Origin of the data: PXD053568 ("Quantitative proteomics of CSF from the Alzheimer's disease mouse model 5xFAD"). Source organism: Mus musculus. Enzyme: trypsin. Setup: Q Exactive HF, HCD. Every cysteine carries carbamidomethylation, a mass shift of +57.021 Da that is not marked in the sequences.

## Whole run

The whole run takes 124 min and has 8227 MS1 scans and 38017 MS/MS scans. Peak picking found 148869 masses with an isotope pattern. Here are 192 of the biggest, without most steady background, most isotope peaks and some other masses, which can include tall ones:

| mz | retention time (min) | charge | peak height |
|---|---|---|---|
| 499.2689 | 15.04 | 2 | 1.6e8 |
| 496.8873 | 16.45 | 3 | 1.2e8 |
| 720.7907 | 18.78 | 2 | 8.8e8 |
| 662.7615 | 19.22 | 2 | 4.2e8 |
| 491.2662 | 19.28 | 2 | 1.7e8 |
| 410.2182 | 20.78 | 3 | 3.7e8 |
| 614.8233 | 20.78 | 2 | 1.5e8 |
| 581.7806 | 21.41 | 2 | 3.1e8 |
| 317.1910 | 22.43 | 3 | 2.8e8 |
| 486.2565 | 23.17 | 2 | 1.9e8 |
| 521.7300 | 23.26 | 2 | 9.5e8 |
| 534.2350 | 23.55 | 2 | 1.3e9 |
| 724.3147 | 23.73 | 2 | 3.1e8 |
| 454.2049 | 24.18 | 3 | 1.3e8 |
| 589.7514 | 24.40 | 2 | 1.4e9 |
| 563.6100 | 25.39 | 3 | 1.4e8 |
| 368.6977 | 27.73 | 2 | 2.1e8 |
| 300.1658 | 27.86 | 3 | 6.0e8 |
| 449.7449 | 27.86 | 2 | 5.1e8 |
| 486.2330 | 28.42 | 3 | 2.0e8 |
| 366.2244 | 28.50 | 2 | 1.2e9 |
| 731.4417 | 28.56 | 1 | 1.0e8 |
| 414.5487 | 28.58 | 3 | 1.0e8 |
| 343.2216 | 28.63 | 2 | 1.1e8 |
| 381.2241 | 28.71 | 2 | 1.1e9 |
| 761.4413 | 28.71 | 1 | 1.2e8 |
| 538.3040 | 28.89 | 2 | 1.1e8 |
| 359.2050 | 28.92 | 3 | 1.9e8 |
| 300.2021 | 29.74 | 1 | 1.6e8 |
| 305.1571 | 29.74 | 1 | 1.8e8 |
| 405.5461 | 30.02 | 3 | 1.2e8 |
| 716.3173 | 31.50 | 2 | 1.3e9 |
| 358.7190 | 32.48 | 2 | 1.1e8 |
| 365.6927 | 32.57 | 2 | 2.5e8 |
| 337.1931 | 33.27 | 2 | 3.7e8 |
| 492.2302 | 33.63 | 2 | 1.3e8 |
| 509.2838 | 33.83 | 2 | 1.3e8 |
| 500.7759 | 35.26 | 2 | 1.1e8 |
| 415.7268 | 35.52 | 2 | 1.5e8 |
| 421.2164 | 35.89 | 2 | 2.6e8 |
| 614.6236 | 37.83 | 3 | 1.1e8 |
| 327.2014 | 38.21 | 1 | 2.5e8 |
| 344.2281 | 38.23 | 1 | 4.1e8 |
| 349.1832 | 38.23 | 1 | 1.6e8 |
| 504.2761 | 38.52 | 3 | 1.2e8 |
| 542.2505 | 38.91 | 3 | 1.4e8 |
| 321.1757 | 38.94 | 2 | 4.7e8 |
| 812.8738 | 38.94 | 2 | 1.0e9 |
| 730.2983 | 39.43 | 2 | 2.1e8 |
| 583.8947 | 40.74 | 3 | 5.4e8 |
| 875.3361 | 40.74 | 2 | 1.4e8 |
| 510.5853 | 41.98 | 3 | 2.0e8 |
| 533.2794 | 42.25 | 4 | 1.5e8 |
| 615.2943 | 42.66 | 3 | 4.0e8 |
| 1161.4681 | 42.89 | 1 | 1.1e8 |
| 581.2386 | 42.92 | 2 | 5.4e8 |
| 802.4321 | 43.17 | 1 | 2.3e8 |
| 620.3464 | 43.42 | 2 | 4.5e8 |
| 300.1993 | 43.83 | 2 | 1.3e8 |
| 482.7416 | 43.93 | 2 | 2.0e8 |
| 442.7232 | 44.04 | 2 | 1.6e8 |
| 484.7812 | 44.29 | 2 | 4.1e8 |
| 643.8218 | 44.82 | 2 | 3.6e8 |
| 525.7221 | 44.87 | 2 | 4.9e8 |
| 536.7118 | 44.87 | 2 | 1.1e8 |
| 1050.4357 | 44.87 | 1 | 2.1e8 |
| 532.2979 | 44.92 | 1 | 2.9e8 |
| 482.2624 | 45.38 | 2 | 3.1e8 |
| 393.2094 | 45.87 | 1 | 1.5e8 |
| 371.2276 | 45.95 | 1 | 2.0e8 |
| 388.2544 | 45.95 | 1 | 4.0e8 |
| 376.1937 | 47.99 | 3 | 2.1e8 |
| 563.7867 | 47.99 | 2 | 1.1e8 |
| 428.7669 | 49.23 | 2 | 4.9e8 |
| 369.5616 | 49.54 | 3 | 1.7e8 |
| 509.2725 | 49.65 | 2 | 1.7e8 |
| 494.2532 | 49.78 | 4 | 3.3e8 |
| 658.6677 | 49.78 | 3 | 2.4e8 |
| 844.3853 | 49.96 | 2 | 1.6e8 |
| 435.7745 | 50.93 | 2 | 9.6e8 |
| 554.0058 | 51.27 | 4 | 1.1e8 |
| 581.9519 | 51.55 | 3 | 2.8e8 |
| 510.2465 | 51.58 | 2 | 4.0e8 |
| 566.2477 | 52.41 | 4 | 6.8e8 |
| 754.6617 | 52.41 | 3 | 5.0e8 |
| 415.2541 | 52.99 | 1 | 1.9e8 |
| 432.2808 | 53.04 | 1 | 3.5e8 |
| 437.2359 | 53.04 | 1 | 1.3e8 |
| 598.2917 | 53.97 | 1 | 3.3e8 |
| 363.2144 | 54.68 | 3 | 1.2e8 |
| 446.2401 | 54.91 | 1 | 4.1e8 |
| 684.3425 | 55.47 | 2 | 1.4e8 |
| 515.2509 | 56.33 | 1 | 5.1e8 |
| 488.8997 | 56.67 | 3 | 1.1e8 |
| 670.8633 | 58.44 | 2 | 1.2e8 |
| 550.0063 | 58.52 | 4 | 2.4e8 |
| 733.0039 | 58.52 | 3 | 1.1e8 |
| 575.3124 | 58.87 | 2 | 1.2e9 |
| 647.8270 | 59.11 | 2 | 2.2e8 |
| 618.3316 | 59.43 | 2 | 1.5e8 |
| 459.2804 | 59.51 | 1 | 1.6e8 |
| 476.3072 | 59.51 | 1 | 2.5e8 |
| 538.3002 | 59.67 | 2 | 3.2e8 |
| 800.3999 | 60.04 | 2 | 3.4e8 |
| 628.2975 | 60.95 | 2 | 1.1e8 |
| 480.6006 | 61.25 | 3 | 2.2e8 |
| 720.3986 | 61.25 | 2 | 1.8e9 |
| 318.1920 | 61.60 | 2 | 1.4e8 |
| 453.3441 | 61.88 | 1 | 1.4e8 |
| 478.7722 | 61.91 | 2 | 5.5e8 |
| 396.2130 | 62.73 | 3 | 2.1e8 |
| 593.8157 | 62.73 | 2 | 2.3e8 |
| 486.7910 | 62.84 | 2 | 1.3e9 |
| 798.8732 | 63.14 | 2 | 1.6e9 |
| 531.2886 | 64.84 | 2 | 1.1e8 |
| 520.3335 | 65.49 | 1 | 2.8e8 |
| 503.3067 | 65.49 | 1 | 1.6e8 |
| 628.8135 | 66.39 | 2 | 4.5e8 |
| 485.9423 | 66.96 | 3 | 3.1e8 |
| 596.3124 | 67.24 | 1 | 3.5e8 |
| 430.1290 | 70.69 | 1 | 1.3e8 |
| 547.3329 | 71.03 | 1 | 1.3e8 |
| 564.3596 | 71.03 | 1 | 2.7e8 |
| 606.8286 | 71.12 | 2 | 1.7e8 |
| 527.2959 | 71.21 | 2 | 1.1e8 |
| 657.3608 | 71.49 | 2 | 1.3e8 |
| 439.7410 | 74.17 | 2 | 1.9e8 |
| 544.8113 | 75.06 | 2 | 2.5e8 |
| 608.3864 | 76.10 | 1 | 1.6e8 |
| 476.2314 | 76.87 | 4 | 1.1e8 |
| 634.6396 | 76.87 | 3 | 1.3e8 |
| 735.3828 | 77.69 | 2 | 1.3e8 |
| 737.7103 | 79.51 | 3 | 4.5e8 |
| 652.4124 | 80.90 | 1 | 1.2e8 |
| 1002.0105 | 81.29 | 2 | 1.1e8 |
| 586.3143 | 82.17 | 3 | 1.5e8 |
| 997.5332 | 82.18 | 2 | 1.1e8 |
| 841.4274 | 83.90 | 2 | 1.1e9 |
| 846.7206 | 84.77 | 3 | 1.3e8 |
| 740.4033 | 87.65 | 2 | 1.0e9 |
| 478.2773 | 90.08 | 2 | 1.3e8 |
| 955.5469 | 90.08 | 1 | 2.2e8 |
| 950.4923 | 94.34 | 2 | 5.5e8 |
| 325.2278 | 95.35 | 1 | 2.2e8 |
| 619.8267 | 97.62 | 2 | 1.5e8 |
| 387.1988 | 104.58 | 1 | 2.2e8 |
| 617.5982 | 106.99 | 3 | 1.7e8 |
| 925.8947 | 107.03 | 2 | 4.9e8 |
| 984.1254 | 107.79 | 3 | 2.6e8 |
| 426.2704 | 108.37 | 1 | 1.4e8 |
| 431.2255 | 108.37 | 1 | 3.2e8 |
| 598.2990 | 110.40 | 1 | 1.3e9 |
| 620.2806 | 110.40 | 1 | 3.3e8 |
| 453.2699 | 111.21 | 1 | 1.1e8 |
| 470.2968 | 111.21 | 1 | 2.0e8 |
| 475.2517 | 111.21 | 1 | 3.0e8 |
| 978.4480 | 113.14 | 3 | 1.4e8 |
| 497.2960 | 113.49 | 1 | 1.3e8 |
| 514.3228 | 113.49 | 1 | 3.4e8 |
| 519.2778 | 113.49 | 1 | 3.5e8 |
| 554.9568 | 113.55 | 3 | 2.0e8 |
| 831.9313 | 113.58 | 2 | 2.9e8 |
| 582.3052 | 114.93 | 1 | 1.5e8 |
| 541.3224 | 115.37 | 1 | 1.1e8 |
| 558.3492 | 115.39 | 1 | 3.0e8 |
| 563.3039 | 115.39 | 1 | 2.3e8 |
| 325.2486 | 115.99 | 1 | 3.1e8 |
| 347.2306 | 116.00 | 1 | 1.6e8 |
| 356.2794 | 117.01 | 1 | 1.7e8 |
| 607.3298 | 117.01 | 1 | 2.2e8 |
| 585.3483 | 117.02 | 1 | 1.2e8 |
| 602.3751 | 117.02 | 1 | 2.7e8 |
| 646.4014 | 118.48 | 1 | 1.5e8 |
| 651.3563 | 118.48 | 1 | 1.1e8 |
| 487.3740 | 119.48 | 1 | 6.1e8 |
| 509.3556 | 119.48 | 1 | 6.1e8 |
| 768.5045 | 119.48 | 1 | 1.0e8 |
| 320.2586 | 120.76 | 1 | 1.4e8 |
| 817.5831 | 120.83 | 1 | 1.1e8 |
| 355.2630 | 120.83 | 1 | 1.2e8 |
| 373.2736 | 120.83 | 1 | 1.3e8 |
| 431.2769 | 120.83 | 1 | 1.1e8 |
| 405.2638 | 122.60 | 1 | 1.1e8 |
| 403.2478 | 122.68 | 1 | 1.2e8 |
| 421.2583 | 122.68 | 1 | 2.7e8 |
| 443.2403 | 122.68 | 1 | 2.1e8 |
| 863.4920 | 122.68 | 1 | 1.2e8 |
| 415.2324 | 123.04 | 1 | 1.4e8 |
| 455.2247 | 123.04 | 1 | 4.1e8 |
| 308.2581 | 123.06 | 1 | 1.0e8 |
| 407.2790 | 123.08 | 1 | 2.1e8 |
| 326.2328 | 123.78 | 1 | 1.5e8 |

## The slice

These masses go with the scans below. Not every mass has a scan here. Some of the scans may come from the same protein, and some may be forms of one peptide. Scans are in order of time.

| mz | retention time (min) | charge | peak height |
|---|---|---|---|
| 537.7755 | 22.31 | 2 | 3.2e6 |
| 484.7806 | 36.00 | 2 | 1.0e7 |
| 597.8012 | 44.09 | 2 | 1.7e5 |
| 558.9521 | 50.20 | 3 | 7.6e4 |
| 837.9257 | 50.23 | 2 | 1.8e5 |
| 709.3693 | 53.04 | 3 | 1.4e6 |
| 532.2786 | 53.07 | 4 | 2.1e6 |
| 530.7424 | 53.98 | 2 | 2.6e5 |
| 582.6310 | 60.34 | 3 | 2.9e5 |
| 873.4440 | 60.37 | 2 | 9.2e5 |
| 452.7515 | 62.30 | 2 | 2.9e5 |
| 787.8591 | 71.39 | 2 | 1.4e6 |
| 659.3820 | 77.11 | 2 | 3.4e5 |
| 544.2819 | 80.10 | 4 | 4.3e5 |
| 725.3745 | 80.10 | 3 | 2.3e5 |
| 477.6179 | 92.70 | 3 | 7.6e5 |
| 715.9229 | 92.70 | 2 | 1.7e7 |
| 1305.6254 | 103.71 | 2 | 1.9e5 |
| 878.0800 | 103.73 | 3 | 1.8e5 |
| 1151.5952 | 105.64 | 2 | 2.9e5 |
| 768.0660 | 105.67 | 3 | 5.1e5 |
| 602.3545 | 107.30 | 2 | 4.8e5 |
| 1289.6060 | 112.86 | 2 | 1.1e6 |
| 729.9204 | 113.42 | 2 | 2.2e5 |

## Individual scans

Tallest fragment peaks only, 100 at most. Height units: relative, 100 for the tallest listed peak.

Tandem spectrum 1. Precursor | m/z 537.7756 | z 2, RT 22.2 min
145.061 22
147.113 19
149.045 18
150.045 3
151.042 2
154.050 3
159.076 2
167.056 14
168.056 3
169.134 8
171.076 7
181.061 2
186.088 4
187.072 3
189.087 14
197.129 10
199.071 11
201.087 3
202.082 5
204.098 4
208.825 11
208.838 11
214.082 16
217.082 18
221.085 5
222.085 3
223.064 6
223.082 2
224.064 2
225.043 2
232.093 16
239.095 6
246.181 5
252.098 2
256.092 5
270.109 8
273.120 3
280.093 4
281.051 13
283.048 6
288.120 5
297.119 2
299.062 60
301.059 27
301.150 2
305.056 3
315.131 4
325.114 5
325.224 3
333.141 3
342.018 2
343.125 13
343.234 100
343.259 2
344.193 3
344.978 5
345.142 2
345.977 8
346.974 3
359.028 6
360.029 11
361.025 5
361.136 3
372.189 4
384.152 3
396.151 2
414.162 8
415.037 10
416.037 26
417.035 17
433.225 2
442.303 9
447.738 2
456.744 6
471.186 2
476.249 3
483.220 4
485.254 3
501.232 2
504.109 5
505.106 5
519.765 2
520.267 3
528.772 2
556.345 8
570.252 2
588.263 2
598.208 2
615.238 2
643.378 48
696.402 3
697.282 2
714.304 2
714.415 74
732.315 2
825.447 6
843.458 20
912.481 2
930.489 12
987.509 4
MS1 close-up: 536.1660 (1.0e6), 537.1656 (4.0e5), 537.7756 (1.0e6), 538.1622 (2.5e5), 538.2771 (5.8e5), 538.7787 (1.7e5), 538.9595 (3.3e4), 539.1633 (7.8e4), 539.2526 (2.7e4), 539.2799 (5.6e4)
Call: SGSEASNVPVK (confident)
Source protein: Complement C4-B (C4b, P01029)
Assignments: 145.061 b2, 147.113 y1, 159.076 internal AS, 169.134 internal VP-CO, 189.087 internal SE-CO, 197.129 internal VP, 199.071 internal SE-H2O, 201.087 internal EA, 202.082 internal SN, 204.098 a3, 214.082 b3-H2O, 217.082 internal SE, 232.093 b3, 246.181 y2, 270.109 internal SEA-H2O, 273.120 internal ASN, 288.120 internal SEA, 301.150 internal SNV, 325.224 y3-H2O, 333.141 a4, 343.125 b4-H2O, 343.234 y3, 345.142 internal GSEA, 361.136 b4, 372.189 internal ASNV, 414.162 b5-H2O, 442.303 y4, 456.744 y9-H2O^2+, 485.254 y10-H2O^2+, 528.772 parent-H2O^2+, 556.345 y5, 615.238 b7-H2O, 643.378 y6, 696.402 y7-H2O, 714.304 b8-H2O, 714.415 y7, 732.315 b8, 825.447 y8-H2O, 843.458 y8, 912.481 y9-H2O, 930.489 y9, 987.509 y10

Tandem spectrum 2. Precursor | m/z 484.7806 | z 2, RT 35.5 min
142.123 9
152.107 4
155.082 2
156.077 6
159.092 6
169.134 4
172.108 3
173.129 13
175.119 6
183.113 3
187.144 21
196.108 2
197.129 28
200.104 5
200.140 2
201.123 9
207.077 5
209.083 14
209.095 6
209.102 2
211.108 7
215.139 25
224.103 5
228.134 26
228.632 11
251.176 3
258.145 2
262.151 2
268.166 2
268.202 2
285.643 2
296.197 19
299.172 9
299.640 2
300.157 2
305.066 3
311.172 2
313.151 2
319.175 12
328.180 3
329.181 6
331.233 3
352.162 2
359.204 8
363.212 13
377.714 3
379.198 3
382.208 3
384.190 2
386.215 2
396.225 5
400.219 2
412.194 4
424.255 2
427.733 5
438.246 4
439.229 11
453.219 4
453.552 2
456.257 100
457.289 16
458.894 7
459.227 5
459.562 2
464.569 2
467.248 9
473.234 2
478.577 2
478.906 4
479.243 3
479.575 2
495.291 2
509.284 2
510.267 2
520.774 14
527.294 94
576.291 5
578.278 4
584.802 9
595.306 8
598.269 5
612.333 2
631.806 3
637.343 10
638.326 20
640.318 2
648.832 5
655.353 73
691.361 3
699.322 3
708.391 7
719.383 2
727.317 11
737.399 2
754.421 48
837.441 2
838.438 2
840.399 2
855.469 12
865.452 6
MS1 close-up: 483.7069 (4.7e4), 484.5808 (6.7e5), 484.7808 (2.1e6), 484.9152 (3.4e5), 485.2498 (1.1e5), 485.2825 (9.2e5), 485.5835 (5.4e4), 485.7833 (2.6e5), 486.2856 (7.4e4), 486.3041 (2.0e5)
Call: LTVQAPPSR (confident)
Source protein: Complement C4-B (C4b, P01029)
Assignments: 172.108 internal QA-CO, 173.129 internal TV-CO, 175.119 y1, 183.113 internal TV-H2O, 187.144 a2, 197.129 b2-H2O, 200.104 internal QA, 200.140 internal VQ-CO, 201.123 internal TV, 215.139 b2, 228.134 internal VQ, 228.632 y4^2+, 262.151 y2, 296.197 b3-H2O, 299.172 internal VQA, 311.172 internal TVQ-H2O, 319.175 y6-H2O^2+, 328.180 y6^2+, 329.181 internal TVQ, 359.204 y3, 377.714 y7^2+, 396.225 internal VQAP, 400.219 internal TVQA, 424.255 b4-H2O, 438.246 y4-H2O, 439.229 y4-NH3, 456.257 y4, 495.291 b5-H2O, 509.284 y5-H2O, 510.267 y5-NH3, 527.294 y5, 637.343 y6-H2O, 638.326 y6-NH3, 655.353 y6, 737.399 y7-NH3, 754.421 y7, 838.438 y8-NH3, 855.469 y8

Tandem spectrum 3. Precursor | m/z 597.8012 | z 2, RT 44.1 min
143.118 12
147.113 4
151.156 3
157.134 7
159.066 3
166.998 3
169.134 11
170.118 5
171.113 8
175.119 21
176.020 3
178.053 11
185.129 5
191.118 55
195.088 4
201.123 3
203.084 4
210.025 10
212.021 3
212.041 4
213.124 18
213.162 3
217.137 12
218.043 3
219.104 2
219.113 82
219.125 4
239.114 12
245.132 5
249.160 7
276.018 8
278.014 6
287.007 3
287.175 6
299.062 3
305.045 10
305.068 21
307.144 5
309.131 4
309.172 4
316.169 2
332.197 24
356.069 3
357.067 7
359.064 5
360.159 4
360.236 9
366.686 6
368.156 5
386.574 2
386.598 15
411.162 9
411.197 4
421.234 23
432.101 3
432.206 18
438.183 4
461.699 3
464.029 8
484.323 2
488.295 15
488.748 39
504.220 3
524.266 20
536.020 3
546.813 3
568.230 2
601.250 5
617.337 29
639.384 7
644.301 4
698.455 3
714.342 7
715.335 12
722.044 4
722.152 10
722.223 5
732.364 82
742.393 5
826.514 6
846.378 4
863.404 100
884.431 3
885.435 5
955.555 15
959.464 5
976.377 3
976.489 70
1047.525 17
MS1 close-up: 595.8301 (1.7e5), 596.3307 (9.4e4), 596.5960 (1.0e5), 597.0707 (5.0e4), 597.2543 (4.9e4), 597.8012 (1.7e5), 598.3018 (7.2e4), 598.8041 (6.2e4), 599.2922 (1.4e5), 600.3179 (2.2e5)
Call: FALMDEQGKR (confident)
Source protein: Complement C4-B (C4b, P01029) (or a close relative)
Assignments: 157.134 internal AL-CO, 175.119 y1, 185.129 internal AL, 191.118 a2, 217.137 internal LM-CO, 219.113 b2, 245.132 internal LM, 309.172 y5^2+, 316.169 internal ALM, 332.197 b3, 360.159 internal LMD, 360.236 y3, 366.686 y6^2+, 432.206 y7^2+, 488.295 y4, 488.748 y8^2+, 524.266 y9^2+, 617.337 y5, 715.335 y6-NH3, 732.364 y6, 846.378 y7-NH3, 863.404 y7, 959.464 y8-NH3, 976.489 y8, 1047.525 y9

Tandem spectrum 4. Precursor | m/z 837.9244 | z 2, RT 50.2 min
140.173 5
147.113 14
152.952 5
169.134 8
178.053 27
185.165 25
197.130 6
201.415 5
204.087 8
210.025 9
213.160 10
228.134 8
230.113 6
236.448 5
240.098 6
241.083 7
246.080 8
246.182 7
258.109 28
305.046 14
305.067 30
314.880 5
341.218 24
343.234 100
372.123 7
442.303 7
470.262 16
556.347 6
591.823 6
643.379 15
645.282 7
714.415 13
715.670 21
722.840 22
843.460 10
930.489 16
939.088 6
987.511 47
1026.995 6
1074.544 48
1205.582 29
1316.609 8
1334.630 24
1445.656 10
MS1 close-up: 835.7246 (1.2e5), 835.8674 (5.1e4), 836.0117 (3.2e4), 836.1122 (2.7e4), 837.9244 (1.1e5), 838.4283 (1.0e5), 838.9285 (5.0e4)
Relative to scan 1, this peptide measures about 600.30 Da heavier. The peaks in common include scan 1's y3, y4, y5, y6, y7, y8, y9 and y10.
Call: LVQEMSGSEASNVPVK (confident)
Source protein: Complement C4-B (C4b, P01029)
Assignments: 147.113 y1, 169.134 internal VP-CO, 185.165 a2, 197.130 internal VP, 213.160 b2, 228.134 internal VQ, 230.113 internal QE-CO, 240.098 internal QE-H2O, 246.182 y2, 258.109 internal QE, 341.218 b3, 343.234 y3, 442.303 y4, 470.262 b4, 556.347 y5, 643.379 y6, 714.415 y7, 722.840 y14-H2O^2+, 843.460 y8, 930.489 y9, 987.511 y10, 1074.544 y11, 1205.582 y12, 1316.609 y13-H2O, 1334.630 y13, 1445.656 y14-NH3

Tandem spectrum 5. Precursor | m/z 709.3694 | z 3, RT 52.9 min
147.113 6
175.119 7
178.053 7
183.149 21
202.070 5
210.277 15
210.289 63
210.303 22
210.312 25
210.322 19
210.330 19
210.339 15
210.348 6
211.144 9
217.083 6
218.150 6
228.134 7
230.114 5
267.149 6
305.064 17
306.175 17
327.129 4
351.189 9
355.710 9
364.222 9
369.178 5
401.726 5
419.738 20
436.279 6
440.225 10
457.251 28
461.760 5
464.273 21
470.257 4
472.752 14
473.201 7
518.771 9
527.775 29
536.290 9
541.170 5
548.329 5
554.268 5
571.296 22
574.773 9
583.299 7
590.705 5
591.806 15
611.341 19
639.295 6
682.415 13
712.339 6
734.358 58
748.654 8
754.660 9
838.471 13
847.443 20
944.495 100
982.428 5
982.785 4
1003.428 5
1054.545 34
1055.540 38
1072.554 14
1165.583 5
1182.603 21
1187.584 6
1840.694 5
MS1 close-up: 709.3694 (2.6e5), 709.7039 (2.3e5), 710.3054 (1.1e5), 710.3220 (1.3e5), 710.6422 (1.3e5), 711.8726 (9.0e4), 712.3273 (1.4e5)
Call: RGHIFVQTDQPIYNPGQR (confident)
Source protein: Complement C4-B (C4b, P01029) (or a close relative)
Assignments: 175.119 y1, 183.149 internal PI-CO, 211.144 internal PI, 217.083 internal TD, 228.134 internal VQ, 230.114 internal QT, 306.175 b5^2+, 351.189 b3, 355.710 b6^2+, 419.738 b7^2+, 436.279 a4, 440.225 y4-NH3, 457.251 y4, 464.273 b4, 470.257 b8^2+, 472.752 y8^2+, 473.201 internal QTDQ, 518.771 b9-H2O^2+, 527.775 b9^2+, 554.268 y5-NH3, 571.296 y5, 591.806 b10^2+, 611.341 b5, 734.358 y6, 838.471 b7, 847.443 y7, 944.495 y8, 1054.545 b9, 1055.540 b9 iso1, 1072.554 y9, 1165.583 b10-NH3, 1182.603 b10, 1187.584 y10

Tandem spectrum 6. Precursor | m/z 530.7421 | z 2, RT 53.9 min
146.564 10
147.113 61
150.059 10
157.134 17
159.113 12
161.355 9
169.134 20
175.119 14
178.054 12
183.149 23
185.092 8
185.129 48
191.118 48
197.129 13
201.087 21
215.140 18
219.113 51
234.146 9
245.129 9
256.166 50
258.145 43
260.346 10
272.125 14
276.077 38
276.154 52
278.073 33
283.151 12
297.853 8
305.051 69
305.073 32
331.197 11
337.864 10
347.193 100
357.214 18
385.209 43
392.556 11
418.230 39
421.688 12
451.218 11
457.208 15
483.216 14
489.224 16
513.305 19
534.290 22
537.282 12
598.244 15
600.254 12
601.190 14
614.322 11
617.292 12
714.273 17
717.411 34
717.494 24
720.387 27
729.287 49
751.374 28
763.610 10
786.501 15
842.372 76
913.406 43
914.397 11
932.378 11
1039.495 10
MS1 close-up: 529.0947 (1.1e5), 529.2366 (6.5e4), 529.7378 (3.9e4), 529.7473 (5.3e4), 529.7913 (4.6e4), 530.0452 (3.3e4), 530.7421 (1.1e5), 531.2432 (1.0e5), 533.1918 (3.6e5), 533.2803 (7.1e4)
Against scan 3, this peptide measures about 134.12 Da lighter. The peaks in common include that scan's b2. Shifted by that mass, divided by the ion's charge: scan 3's y5 to 483.216 (y4 here), y6 to 598.244 (y5 here), y8 to 842.372 (y7 here), y8^2+ to 421.688 (y7^2+ here), y9 to 913.406 (y8 here).
Call: FALMDEQGK with a sodium ion in place of a proton (+21.982 Da); the site is not settled (fairly confident)
Source protein: Complement C4-B (C4b, P01029) (or a close relative)
Assignments: 147.113 y1, 191.118 a2, 219.113 b2, 421.688 y7^2+, 457.208 y8^2+, 483.216 y4, 598.244 y5, 729.287 b6, 842.372 y7, 913.406 y8

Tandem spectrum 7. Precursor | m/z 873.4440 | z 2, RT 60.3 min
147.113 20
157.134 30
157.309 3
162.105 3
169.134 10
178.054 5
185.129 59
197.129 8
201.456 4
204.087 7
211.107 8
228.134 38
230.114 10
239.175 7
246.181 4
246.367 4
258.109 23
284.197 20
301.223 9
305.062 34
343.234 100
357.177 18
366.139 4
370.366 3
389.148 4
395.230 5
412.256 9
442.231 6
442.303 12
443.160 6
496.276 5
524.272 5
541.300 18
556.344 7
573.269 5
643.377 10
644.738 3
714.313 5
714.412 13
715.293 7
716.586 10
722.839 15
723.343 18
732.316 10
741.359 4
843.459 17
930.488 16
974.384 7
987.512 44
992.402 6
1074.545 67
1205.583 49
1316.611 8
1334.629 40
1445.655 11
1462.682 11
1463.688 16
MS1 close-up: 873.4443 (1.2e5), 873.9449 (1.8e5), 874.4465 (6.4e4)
Compared with scan 4, this peptide measures about 71.04 Da heavier. The peaks in common include that scan's y6, y7, y8, y9, y10, y11, y12 and y13. Moved by the same mass: that scan's b2 to 284.197 (b3 here), b3 to 412.256 (b4 here), b4 to 541.300 (b5 here).
Call: ALVQEMSGSEASNVPVK (confident)
Source protein: Complement C4-B (C4b, P01029)
Assignments: 147.113 y1, 157.134 a2, 169.134 internal VP-CO, 185.129 b2, 197.129 internal VP, 228.134 internal VQ, 230.114 internal QE-CO, 246.181 y2, 258.109 internal QE, 284.197 b3, 343.234 y3, 357.177 internal VQE, 389.148 internal QEM, 395.230 b4-NH3, 412.256 b4, 442.303 y4, 524.272 b5-NH3, 541.300 b5, 556.344 y5, 643.377 y6, 714.412 y7, 722.839 y14-H2O^2+, 723.343 y14-H2O^2+ iso1, 741.359 b7-H2O, 843.459 y8, 930.488 y9, 987.512 y10, 1074.545 y11, 1205.583 y12, 1316.611 y13-H2O, 1334.629 y13, 1445.655 y14-NH3, 1462.682 y14, 1463.688 y14 iso1

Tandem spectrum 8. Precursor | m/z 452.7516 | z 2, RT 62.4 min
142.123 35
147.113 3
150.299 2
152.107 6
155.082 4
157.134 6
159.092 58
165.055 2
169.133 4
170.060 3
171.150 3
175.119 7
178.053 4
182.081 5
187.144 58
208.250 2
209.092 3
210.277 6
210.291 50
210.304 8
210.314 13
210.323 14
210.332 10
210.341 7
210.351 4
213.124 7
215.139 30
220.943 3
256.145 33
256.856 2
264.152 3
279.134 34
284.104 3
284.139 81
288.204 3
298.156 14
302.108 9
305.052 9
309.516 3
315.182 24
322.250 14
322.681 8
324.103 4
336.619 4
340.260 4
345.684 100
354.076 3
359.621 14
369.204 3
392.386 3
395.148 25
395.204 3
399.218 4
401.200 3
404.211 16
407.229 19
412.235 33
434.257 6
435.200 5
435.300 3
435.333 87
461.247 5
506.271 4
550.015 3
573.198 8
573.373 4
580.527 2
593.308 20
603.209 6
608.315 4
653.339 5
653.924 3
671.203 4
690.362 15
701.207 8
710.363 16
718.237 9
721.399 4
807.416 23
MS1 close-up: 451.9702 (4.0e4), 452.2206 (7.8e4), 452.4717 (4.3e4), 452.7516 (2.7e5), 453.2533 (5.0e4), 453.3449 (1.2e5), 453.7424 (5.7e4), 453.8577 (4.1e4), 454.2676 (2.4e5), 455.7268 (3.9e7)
Call: ITPWKPY (fairly confident)
Source protein: Complement C4-B (C4b, P01029) (or a close relative)
Assignments: 159.092 imm. W, 182.081 y1, 187.144 a2, 215.139 b2, 279.134 y2, 345.684 y5^2+, 407.229 y3, 412.235 internal PWK, 593.308 y4, 690.362 y5

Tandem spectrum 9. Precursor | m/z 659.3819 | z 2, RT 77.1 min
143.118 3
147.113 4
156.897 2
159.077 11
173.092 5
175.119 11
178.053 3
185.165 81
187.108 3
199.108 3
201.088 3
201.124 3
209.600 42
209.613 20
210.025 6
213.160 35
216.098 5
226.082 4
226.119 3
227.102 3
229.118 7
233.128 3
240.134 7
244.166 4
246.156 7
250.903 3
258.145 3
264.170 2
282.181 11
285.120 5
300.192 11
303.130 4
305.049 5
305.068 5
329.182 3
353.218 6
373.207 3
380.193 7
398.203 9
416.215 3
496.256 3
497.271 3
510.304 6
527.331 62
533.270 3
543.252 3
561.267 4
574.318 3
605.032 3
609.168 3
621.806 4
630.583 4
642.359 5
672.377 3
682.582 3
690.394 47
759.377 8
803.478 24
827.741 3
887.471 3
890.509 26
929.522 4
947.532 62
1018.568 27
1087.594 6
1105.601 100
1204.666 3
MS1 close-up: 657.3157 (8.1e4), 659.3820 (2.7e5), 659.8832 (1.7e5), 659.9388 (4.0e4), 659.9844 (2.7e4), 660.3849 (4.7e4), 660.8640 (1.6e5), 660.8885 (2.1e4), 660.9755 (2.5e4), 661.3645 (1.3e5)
Call: LVSAGSLYPAIAR (confident)
Source protein: Complement C4-B (C4b, P01029)
Assignments: 159.077 internal SA, 175.119 y1, 185.165 a2, 187.108 internal VS, 201.124 internal SL, 213.160 b2, 216.098 internal SAG, 240.134 internal VSA-H2O, 246.156 y2, 258.145 internal VSA, 282.181 b3-H2O, 300.192 b3, 303.130 internal SAGS, 329.182 internal AGSL, 353.218 b4-H2O, 497.271 b6-H2O, 510.304 y5-NH3, 527.331 y5, 690.394 y6, 803.478 y7, 890.509 y8, 929.522 y9-H2O, 947.532 y9, 1018.568 y10, 1087.594 y11-H2O, 1105.601 y11, 1204.666 y12

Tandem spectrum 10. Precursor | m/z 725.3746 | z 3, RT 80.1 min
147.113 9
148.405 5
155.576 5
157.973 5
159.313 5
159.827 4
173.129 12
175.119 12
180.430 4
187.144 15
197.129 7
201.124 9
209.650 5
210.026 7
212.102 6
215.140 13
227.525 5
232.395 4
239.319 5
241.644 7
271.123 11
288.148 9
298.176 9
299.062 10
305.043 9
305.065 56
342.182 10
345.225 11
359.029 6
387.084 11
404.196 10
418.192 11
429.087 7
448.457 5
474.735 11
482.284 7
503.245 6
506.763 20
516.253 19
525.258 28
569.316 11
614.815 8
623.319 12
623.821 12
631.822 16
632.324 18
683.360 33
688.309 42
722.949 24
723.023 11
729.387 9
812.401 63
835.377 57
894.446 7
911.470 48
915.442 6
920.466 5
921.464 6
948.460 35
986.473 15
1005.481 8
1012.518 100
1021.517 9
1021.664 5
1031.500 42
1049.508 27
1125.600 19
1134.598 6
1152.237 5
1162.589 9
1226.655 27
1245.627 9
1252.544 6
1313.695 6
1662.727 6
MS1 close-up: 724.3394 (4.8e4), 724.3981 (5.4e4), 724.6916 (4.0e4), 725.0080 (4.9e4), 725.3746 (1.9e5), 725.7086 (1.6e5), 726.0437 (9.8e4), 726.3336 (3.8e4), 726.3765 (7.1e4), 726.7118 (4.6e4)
Call: MRPSTDFLTITVENSHGLR (confident)
Source protein: Complement C4-B (C4b, P01029) (or a close relative)
Assignments: 173.129 internal TV-CO, 175.119 y1, 187.144 internal LT-CO, 197.129 internal LT-H2O, 201.124 internal TV, 215.140 internal LT, 241.644 y4^2+, 271.123 b2-NH3, 288.148 b2, 342.182 y6^2+, 345.225 y3, 418.192 b7^2+, 474.735 b8^2+, 482.284 y4, 506.763 y9^2+, 516.253 b9-H2O^2+, 525.258 b9^2+, 569.316 y5, 623.319 b11-H2O^2+, 623.821 b11-H2O^2+ iso1, 632.324 b11^2+, 683.360 y6, 688.309 b6, 812.401 y7, 835.377 b7, 894.446 y8-NH3, 911.470 y8, 915.442 b16^2+, 920.466 a8, 921.464 a8 iso1, 948.460 b8, 1012.518 y9, 1021.517 a9, 1031.500 b9-H2O, 1049.508 b9, 1125.600 y10, 1134.598 a10, 1162.589 b10, 1226.655 y11, 1245.627 b11-H2O

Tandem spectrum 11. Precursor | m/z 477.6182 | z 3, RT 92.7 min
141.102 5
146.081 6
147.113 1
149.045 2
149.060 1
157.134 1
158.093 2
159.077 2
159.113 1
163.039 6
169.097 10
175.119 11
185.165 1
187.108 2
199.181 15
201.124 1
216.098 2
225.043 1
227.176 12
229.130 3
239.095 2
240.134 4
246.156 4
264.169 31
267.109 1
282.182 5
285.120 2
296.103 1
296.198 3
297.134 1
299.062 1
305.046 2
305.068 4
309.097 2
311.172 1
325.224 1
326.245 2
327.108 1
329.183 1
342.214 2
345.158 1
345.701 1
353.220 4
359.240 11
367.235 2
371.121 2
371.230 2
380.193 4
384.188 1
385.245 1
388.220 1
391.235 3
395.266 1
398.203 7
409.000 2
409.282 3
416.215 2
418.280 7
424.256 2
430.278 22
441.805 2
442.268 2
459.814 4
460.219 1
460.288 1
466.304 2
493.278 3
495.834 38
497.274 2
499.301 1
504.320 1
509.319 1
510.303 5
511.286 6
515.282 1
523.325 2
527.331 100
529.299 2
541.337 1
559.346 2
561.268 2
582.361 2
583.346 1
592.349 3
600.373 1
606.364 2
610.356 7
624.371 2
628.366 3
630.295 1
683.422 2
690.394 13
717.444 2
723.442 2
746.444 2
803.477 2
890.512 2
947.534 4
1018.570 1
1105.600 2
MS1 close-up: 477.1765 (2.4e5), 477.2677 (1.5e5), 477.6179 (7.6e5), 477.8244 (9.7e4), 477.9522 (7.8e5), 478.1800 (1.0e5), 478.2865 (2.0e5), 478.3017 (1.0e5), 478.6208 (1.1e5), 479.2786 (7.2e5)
Compared with scan 9, this peptide measures about 113.08 Da heavier. Shared peaks include that scan's y2, y5, y6, y7, y8, y9, y10 and y11. Moved by the same mass: scan 9's b2 to 326.245 (b3 here).
Call: LLVSAGSLYPAIAR (confident)
Source protein: Complement C4-B (C4b, P01029)
Assignments: 141.102 internal PA-CO, 158.093 y1-NH3, 159.077 internal SA, 159.113 internal VS-CO, 169.097 internal PA, 175.119 y1, 187.108 internal VS, 199.181 a2, 201.124 internal SL, 216.098 internal SAG, 227.176 b2, 229.130 y2-NH3, 246.156 y2, 264.169 y5^2+, 282.182 internal PAI, 326.245 b3, 329.183 internal AGSL, 342.214 y3-NH3, 345.701 y6^2+, 353.220 internal PAIA, 359.240 y3, 371.230 internal LVSA, 395.266 b4-H2O, 430.278 y4, 466.304 b5-H2O, 510.303 y5-NH3, 523.325 b6-H2O, 527.331 y5, 541.337 b6, 600.373 a7, 610.356 b7-H2O, 628.366 b7, 690.394 y6, 723.442 b8-H2O, 803.477 y7, 890.512 y8, 947.534 y9, 1018.570 y10, 1105.600 y11

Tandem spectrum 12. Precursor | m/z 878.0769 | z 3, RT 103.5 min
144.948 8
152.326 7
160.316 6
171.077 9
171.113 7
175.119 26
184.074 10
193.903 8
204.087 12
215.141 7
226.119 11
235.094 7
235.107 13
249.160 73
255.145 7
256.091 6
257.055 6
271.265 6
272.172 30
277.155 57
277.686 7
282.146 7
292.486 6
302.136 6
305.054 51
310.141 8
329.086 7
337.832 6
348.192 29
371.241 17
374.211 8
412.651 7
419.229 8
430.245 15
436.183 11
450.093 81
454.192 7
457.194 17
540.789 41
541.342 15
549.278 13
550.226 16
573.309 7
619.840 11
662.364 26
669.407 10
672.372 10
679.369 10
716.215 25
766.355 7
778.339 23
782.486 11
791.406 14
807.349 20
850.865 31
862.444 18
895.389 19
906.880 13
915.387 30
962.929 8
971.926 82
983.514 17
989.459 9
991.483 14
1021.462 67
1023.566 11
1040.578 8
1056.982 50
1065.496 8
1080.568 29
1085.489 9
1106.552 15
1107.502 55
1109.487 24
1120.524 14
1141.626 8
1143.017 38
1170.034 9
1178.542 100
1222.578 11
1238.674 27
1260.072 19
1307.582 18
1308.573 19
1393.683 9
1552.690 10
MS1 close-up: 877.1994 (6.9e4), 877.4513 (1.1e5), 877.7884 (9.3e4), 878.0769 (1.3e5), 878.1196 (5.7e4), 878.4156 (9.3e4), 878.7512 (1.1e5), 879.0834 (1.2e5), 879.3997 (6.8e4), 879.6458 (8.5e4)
Call: LYAATAVIESPGGEMEEAELTSWR, carrying a sodium ion in place of a proton (+21.982 Da) at an undetermined site (fairly confident)
Source protein: Complement C4-B (C4b, P01029) (or a close relative)
Assignments: 171.113 internal AV, 175.119 y1, 215.141 internal LT, 235.107 internal YA, 249.160 a2, 277.155 b2, 348.192 b3, 419.229 b4, 549.278 y4, 573.309 b6-H2O, 662.364 y5, 672.372 b7-H2O, 791.406 y6, 807.349 y14^2+, 850.865 y15^2+, 862.444 y7, 906.880 y16-NH3^2+, 915.387 y16^2+, 962.929 y17-H2O^2+, 971.926 y17^2+, 991.483 y8, 1021.462 y18^2+, 1056.982 y19^2+, 1107.502 y20^2+, 1120.524 y9, 1143.017 y21^2+, 1170.034 y22-NH3^2+, 1178.542 y22^2+, 1260.072 y23^2+

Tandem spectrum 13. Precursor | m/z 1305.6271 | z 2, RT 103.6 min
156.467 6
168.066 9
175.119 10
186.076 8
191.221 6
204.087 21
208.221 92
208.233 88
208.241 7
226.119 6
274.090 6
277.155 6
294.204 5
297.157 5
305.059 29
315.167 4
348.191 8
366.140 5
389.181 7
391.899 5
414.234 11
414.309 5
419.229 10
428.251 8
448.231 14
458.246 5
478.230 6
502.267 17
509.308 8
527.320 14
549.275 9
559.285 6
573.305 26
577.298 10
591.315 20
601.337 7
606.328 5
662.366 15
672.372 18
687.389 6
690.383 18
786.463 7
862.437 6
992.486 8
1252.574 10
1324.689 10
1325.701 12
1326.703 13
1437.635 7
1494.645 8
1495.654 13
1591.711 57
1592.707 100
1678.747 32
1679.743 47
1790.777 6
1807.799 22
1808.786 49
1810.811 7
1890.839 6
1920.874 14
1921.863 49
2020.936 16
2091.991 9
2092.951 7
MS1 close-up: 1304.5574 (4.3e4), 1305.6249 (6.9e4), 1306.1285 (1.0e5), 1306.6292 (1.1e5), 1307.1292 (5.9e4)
Compared with scan 12, this peptide measures about 21.97 Da lighter. Shared peaks include that scan's b2, b3, b4, y1, y4, y5 and y7.
Call: LYAATAVIESPGGEMEEAELTSWR (confident)
Source protein: Complement C4-B (C4b, P01029) (or a close relative)
Assignments: 175.119 y1, 277.155 b2, 315.167 internal AATA, 348.191 b3, 419.229 b4, 448.231 y3, 502.267 b5-H2O, 549.275 y4, 573.305 b6-H2O, 591.315 b6, 662.366 y5, 672.372 b7-H2O, 690.383 b7, 862.437 y7, 1437.635 y12, 1494.645 y13, 1495.654 y13 iso1, 1591.711 y14, 1592.707 y14 iso1, 1678.747 y15, 1679.743 y15 iso1, 1790.777 y16-NH3, 1807.799 y16, 1920.874 y17

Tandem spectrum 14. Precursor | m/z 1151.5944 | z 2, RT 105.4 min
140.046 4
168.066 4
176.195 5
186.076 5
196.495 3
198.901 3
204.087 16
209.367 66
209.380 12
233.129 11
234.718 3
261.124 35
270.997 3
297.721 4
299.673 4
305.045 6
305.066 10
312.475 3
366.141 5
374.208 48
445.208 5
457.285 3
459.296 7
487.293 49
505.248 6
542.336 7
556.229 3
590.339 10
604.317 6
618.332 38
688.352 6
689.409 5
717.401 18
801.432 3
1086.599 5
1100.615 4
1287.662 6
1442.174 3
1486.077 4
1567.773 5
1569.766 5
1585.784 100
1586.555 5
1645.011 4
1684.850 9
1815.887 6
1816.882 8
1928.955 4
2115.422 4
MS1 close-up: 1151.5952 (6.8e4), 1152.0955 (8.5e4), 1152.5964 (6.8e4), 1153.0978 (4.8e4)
Call: PYILMVPSNSDEIQLDIQAR (fairly confident)
Source protein: Complement C4-B (C4b, P01029) (or a close relative)
Assignments: 233.129 a2, 261.124 b2, 374.208 b3, 457.285 internal ILMV, 459.296 a4, 487.293 b4, 590.339 a5, 618.332 b5, 689.409 a6, 717.401 b6, 1287.662 y11, 1567.773 y14-H2O, 1569.766 b14-H2O, 1585.784 y14, 1684.850 y15, 1815.887 b16, 1816.882 b16 iso1, 1928.955 b17

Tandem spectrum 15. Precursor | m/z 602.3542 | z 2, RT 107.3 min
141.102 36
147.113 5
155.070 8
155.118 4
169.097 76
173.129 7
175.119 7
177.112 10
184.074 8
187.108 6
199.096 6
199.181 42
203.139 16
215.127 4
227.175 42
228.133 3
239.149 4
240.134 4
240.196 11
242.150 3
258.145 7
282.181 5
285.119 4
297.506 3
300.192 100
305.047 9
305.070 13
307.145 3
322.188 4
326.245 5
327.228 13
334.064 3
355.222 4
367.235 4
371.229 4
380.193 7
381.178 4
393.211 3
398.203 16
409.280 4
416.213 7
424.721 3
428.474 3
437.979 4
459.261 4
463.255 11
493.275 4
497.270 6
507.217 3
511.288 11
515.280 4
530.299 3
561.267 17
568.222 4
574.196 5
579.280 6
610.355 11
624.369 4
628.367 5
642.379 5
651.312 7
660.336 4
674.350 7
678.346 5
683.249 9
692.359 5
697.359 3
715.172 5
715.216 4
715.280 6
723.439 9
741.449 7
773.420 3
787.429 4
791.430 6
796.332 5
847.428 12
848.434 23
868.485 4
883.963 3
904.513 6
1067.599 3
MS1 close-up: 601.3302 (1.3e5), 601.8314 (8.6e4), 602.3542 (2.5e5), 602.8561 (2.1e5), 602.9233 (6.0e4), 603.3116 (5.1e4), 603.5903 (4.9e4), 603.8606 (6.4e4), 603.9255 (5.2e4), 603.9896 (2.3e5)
Relative to scan 11, this peptide measures about 227.14 Da lighter. The peaks in common include that scan's b2, b3 and b7. Shifted by that mass: that scan's y4 to 203.139 (y2 here), y5 to 300.192 (y3 here), y6 to 463.255 (y4 here), y10 to 791.430 (y8 here).
Call: LLVSAGSLYPAI (confident)
Source protein: Complement C4-B (C4b, P01029)
Assignments: 199.181 a2, 203.139 y2, 227.175 b2, 240.134 internal VSA-H2O, 258.145 internal VSA, 282.181 y3-H2O, 300.192 y3, 326.245 b3, 371.229 internal LVSA, 463.255 y4, 610.355 b7-H2O, 628.367 b7, 723.439 b8-H2O, 741.449 b8, 773.420 y8-H2O, 791.430 y8, 904.513 b9

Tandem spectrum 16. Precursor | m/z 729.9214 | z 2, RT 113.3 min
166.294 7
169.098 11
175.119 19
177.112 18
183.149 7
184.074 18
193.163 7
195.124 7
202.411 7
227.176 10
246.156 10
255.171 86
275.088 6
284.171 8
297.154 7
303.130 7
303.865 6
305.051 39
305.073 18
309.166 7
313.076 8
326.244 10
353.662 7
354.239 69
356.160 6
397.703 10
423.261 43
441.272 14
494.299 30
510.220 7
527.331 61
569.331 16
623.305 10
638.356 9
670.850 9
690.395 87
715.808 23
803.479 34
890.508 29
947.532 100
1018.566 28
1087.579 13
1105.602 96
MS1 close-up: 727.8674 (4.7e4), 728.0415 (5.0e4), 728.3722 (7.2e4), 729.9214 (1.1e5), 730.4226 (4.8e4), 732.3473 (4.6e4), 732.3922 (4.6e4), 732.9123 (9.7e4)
Compared with scan 11, the neutral mass is about 28.00 Da heavier. The peaks in common include scan 11's y2, y5, y6, y7, y8, y9, y10 and y11. Shifted by that mass: scan 11's b2 to 255.171, b3 to 354.239, b6 to 569.331.
Call: (fo)-LLVSAGSLYPAIAR (fairly confident)
Source protein: Complement C4-B (C4b, P01029)
Assignments: 169.098 internal PA, 175.119 y1, 227.176 a2, 246.156 y2, 255.171 b2, 303.130 internal SAGS, 326.244 a3, 354.239 b3, 423.261 b4-H2O, 441.272 b4, 494.299 b5-H2O, 527.331 y5, 569.331 b6, 638.356 b7-H2O, 690.395 y6, 803.479 y7, 890.508 y8, 947.532 y9, 1018.566 y10, 1105.602 y11

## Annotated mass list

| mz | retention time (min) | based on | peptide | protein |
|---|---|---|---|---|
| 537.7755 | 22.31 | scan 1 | SGSEASNVPVK | C4b |
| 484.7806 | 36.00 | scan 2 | LTVQAPPSR | C4b |
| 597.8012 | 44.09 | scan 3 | FALMDEQGKR | C4b (or a close relative) |
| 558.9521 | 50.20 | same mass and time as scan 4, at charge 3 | LVQEMSGSEASNVPVK | C4b |
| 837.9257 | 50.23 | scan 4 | LVQEMSGSEASNVPVK | C4b |
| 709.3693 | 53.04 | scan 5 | RGHIFVQTDQPIYNPGQR | C4b (or a close relative) |
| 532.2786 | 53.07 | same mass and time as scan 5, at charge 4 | RGHIFVQTDQPIYNPGQR | C4b (or a close relative) |
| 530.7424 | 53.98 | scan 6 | FALMDEQGK with a sodium ion in place of a proton (+21.982 Da) (unlocalised) | C4b (or a close relative) |
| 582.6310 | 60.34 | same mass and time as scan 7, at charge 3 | ALVQEMSGSEASNVPVK | C4b |
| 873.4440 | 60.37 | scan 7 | ALVQEMSGSEASNVPVK | C4b |
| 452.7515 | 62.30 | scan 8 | ITPWKPY | C4b (or a close relative) |
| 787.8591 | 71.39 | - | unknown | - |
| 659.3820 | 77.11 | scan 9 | LVSAGSLYPAIAR | C4b |
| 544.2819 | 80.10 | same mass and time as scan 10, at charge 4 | MRPSTDFLTITVENSHGLR | C4b (or a close relative) |
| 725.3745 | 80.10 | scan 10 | MRPSTDFLTITVENSHGLR | C4b (or a close relative) |
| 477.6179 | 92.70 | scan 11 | LLVSAGSLYPAIAR | C4b |
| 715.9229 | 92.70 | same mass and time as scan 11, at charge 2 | LLVSAGSLYPAIAR | C4b |
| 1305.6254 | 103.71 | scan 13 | LYAATAVIESPGGEMEEAELTSWR | C4b (or a close relative) |
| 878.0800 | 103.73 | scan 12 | LYAATAVIESPGGEMEEAELTSWR and a sodium ion in place of a proton (+21.982 Da), position not fixed by the fragments | C4b (or a close relative) |
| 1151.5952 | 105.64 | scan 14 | PYILMVPSNSDEIQLDIQAR | C4b (or a close relative) |
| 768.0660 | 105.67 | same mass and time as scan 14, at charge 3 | PYILMVPSNSDEIQLDIQAR | C4b (or a close relative) |
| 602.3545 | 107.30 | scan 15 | LLVSAGSLYPAI | C4b |
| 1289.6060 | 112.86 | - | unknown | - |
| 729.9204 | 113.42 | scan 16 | (fo)-LLVSAGSLYPAIAR | C4b |

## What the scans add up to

- Scans 1, 2, 3, 4, 5, 6, 7, 8, 9, 10, 11, 12, 13, 14, 15 and 16: 14 peptides of Complement C4-B (C4b, P01029). These scans cover residues 136-153, 165-183, 243-267, 282-291, 336-359, 386-402 and 443-465 of its 1738 residues. 7 of the peptides could also come from a close relative.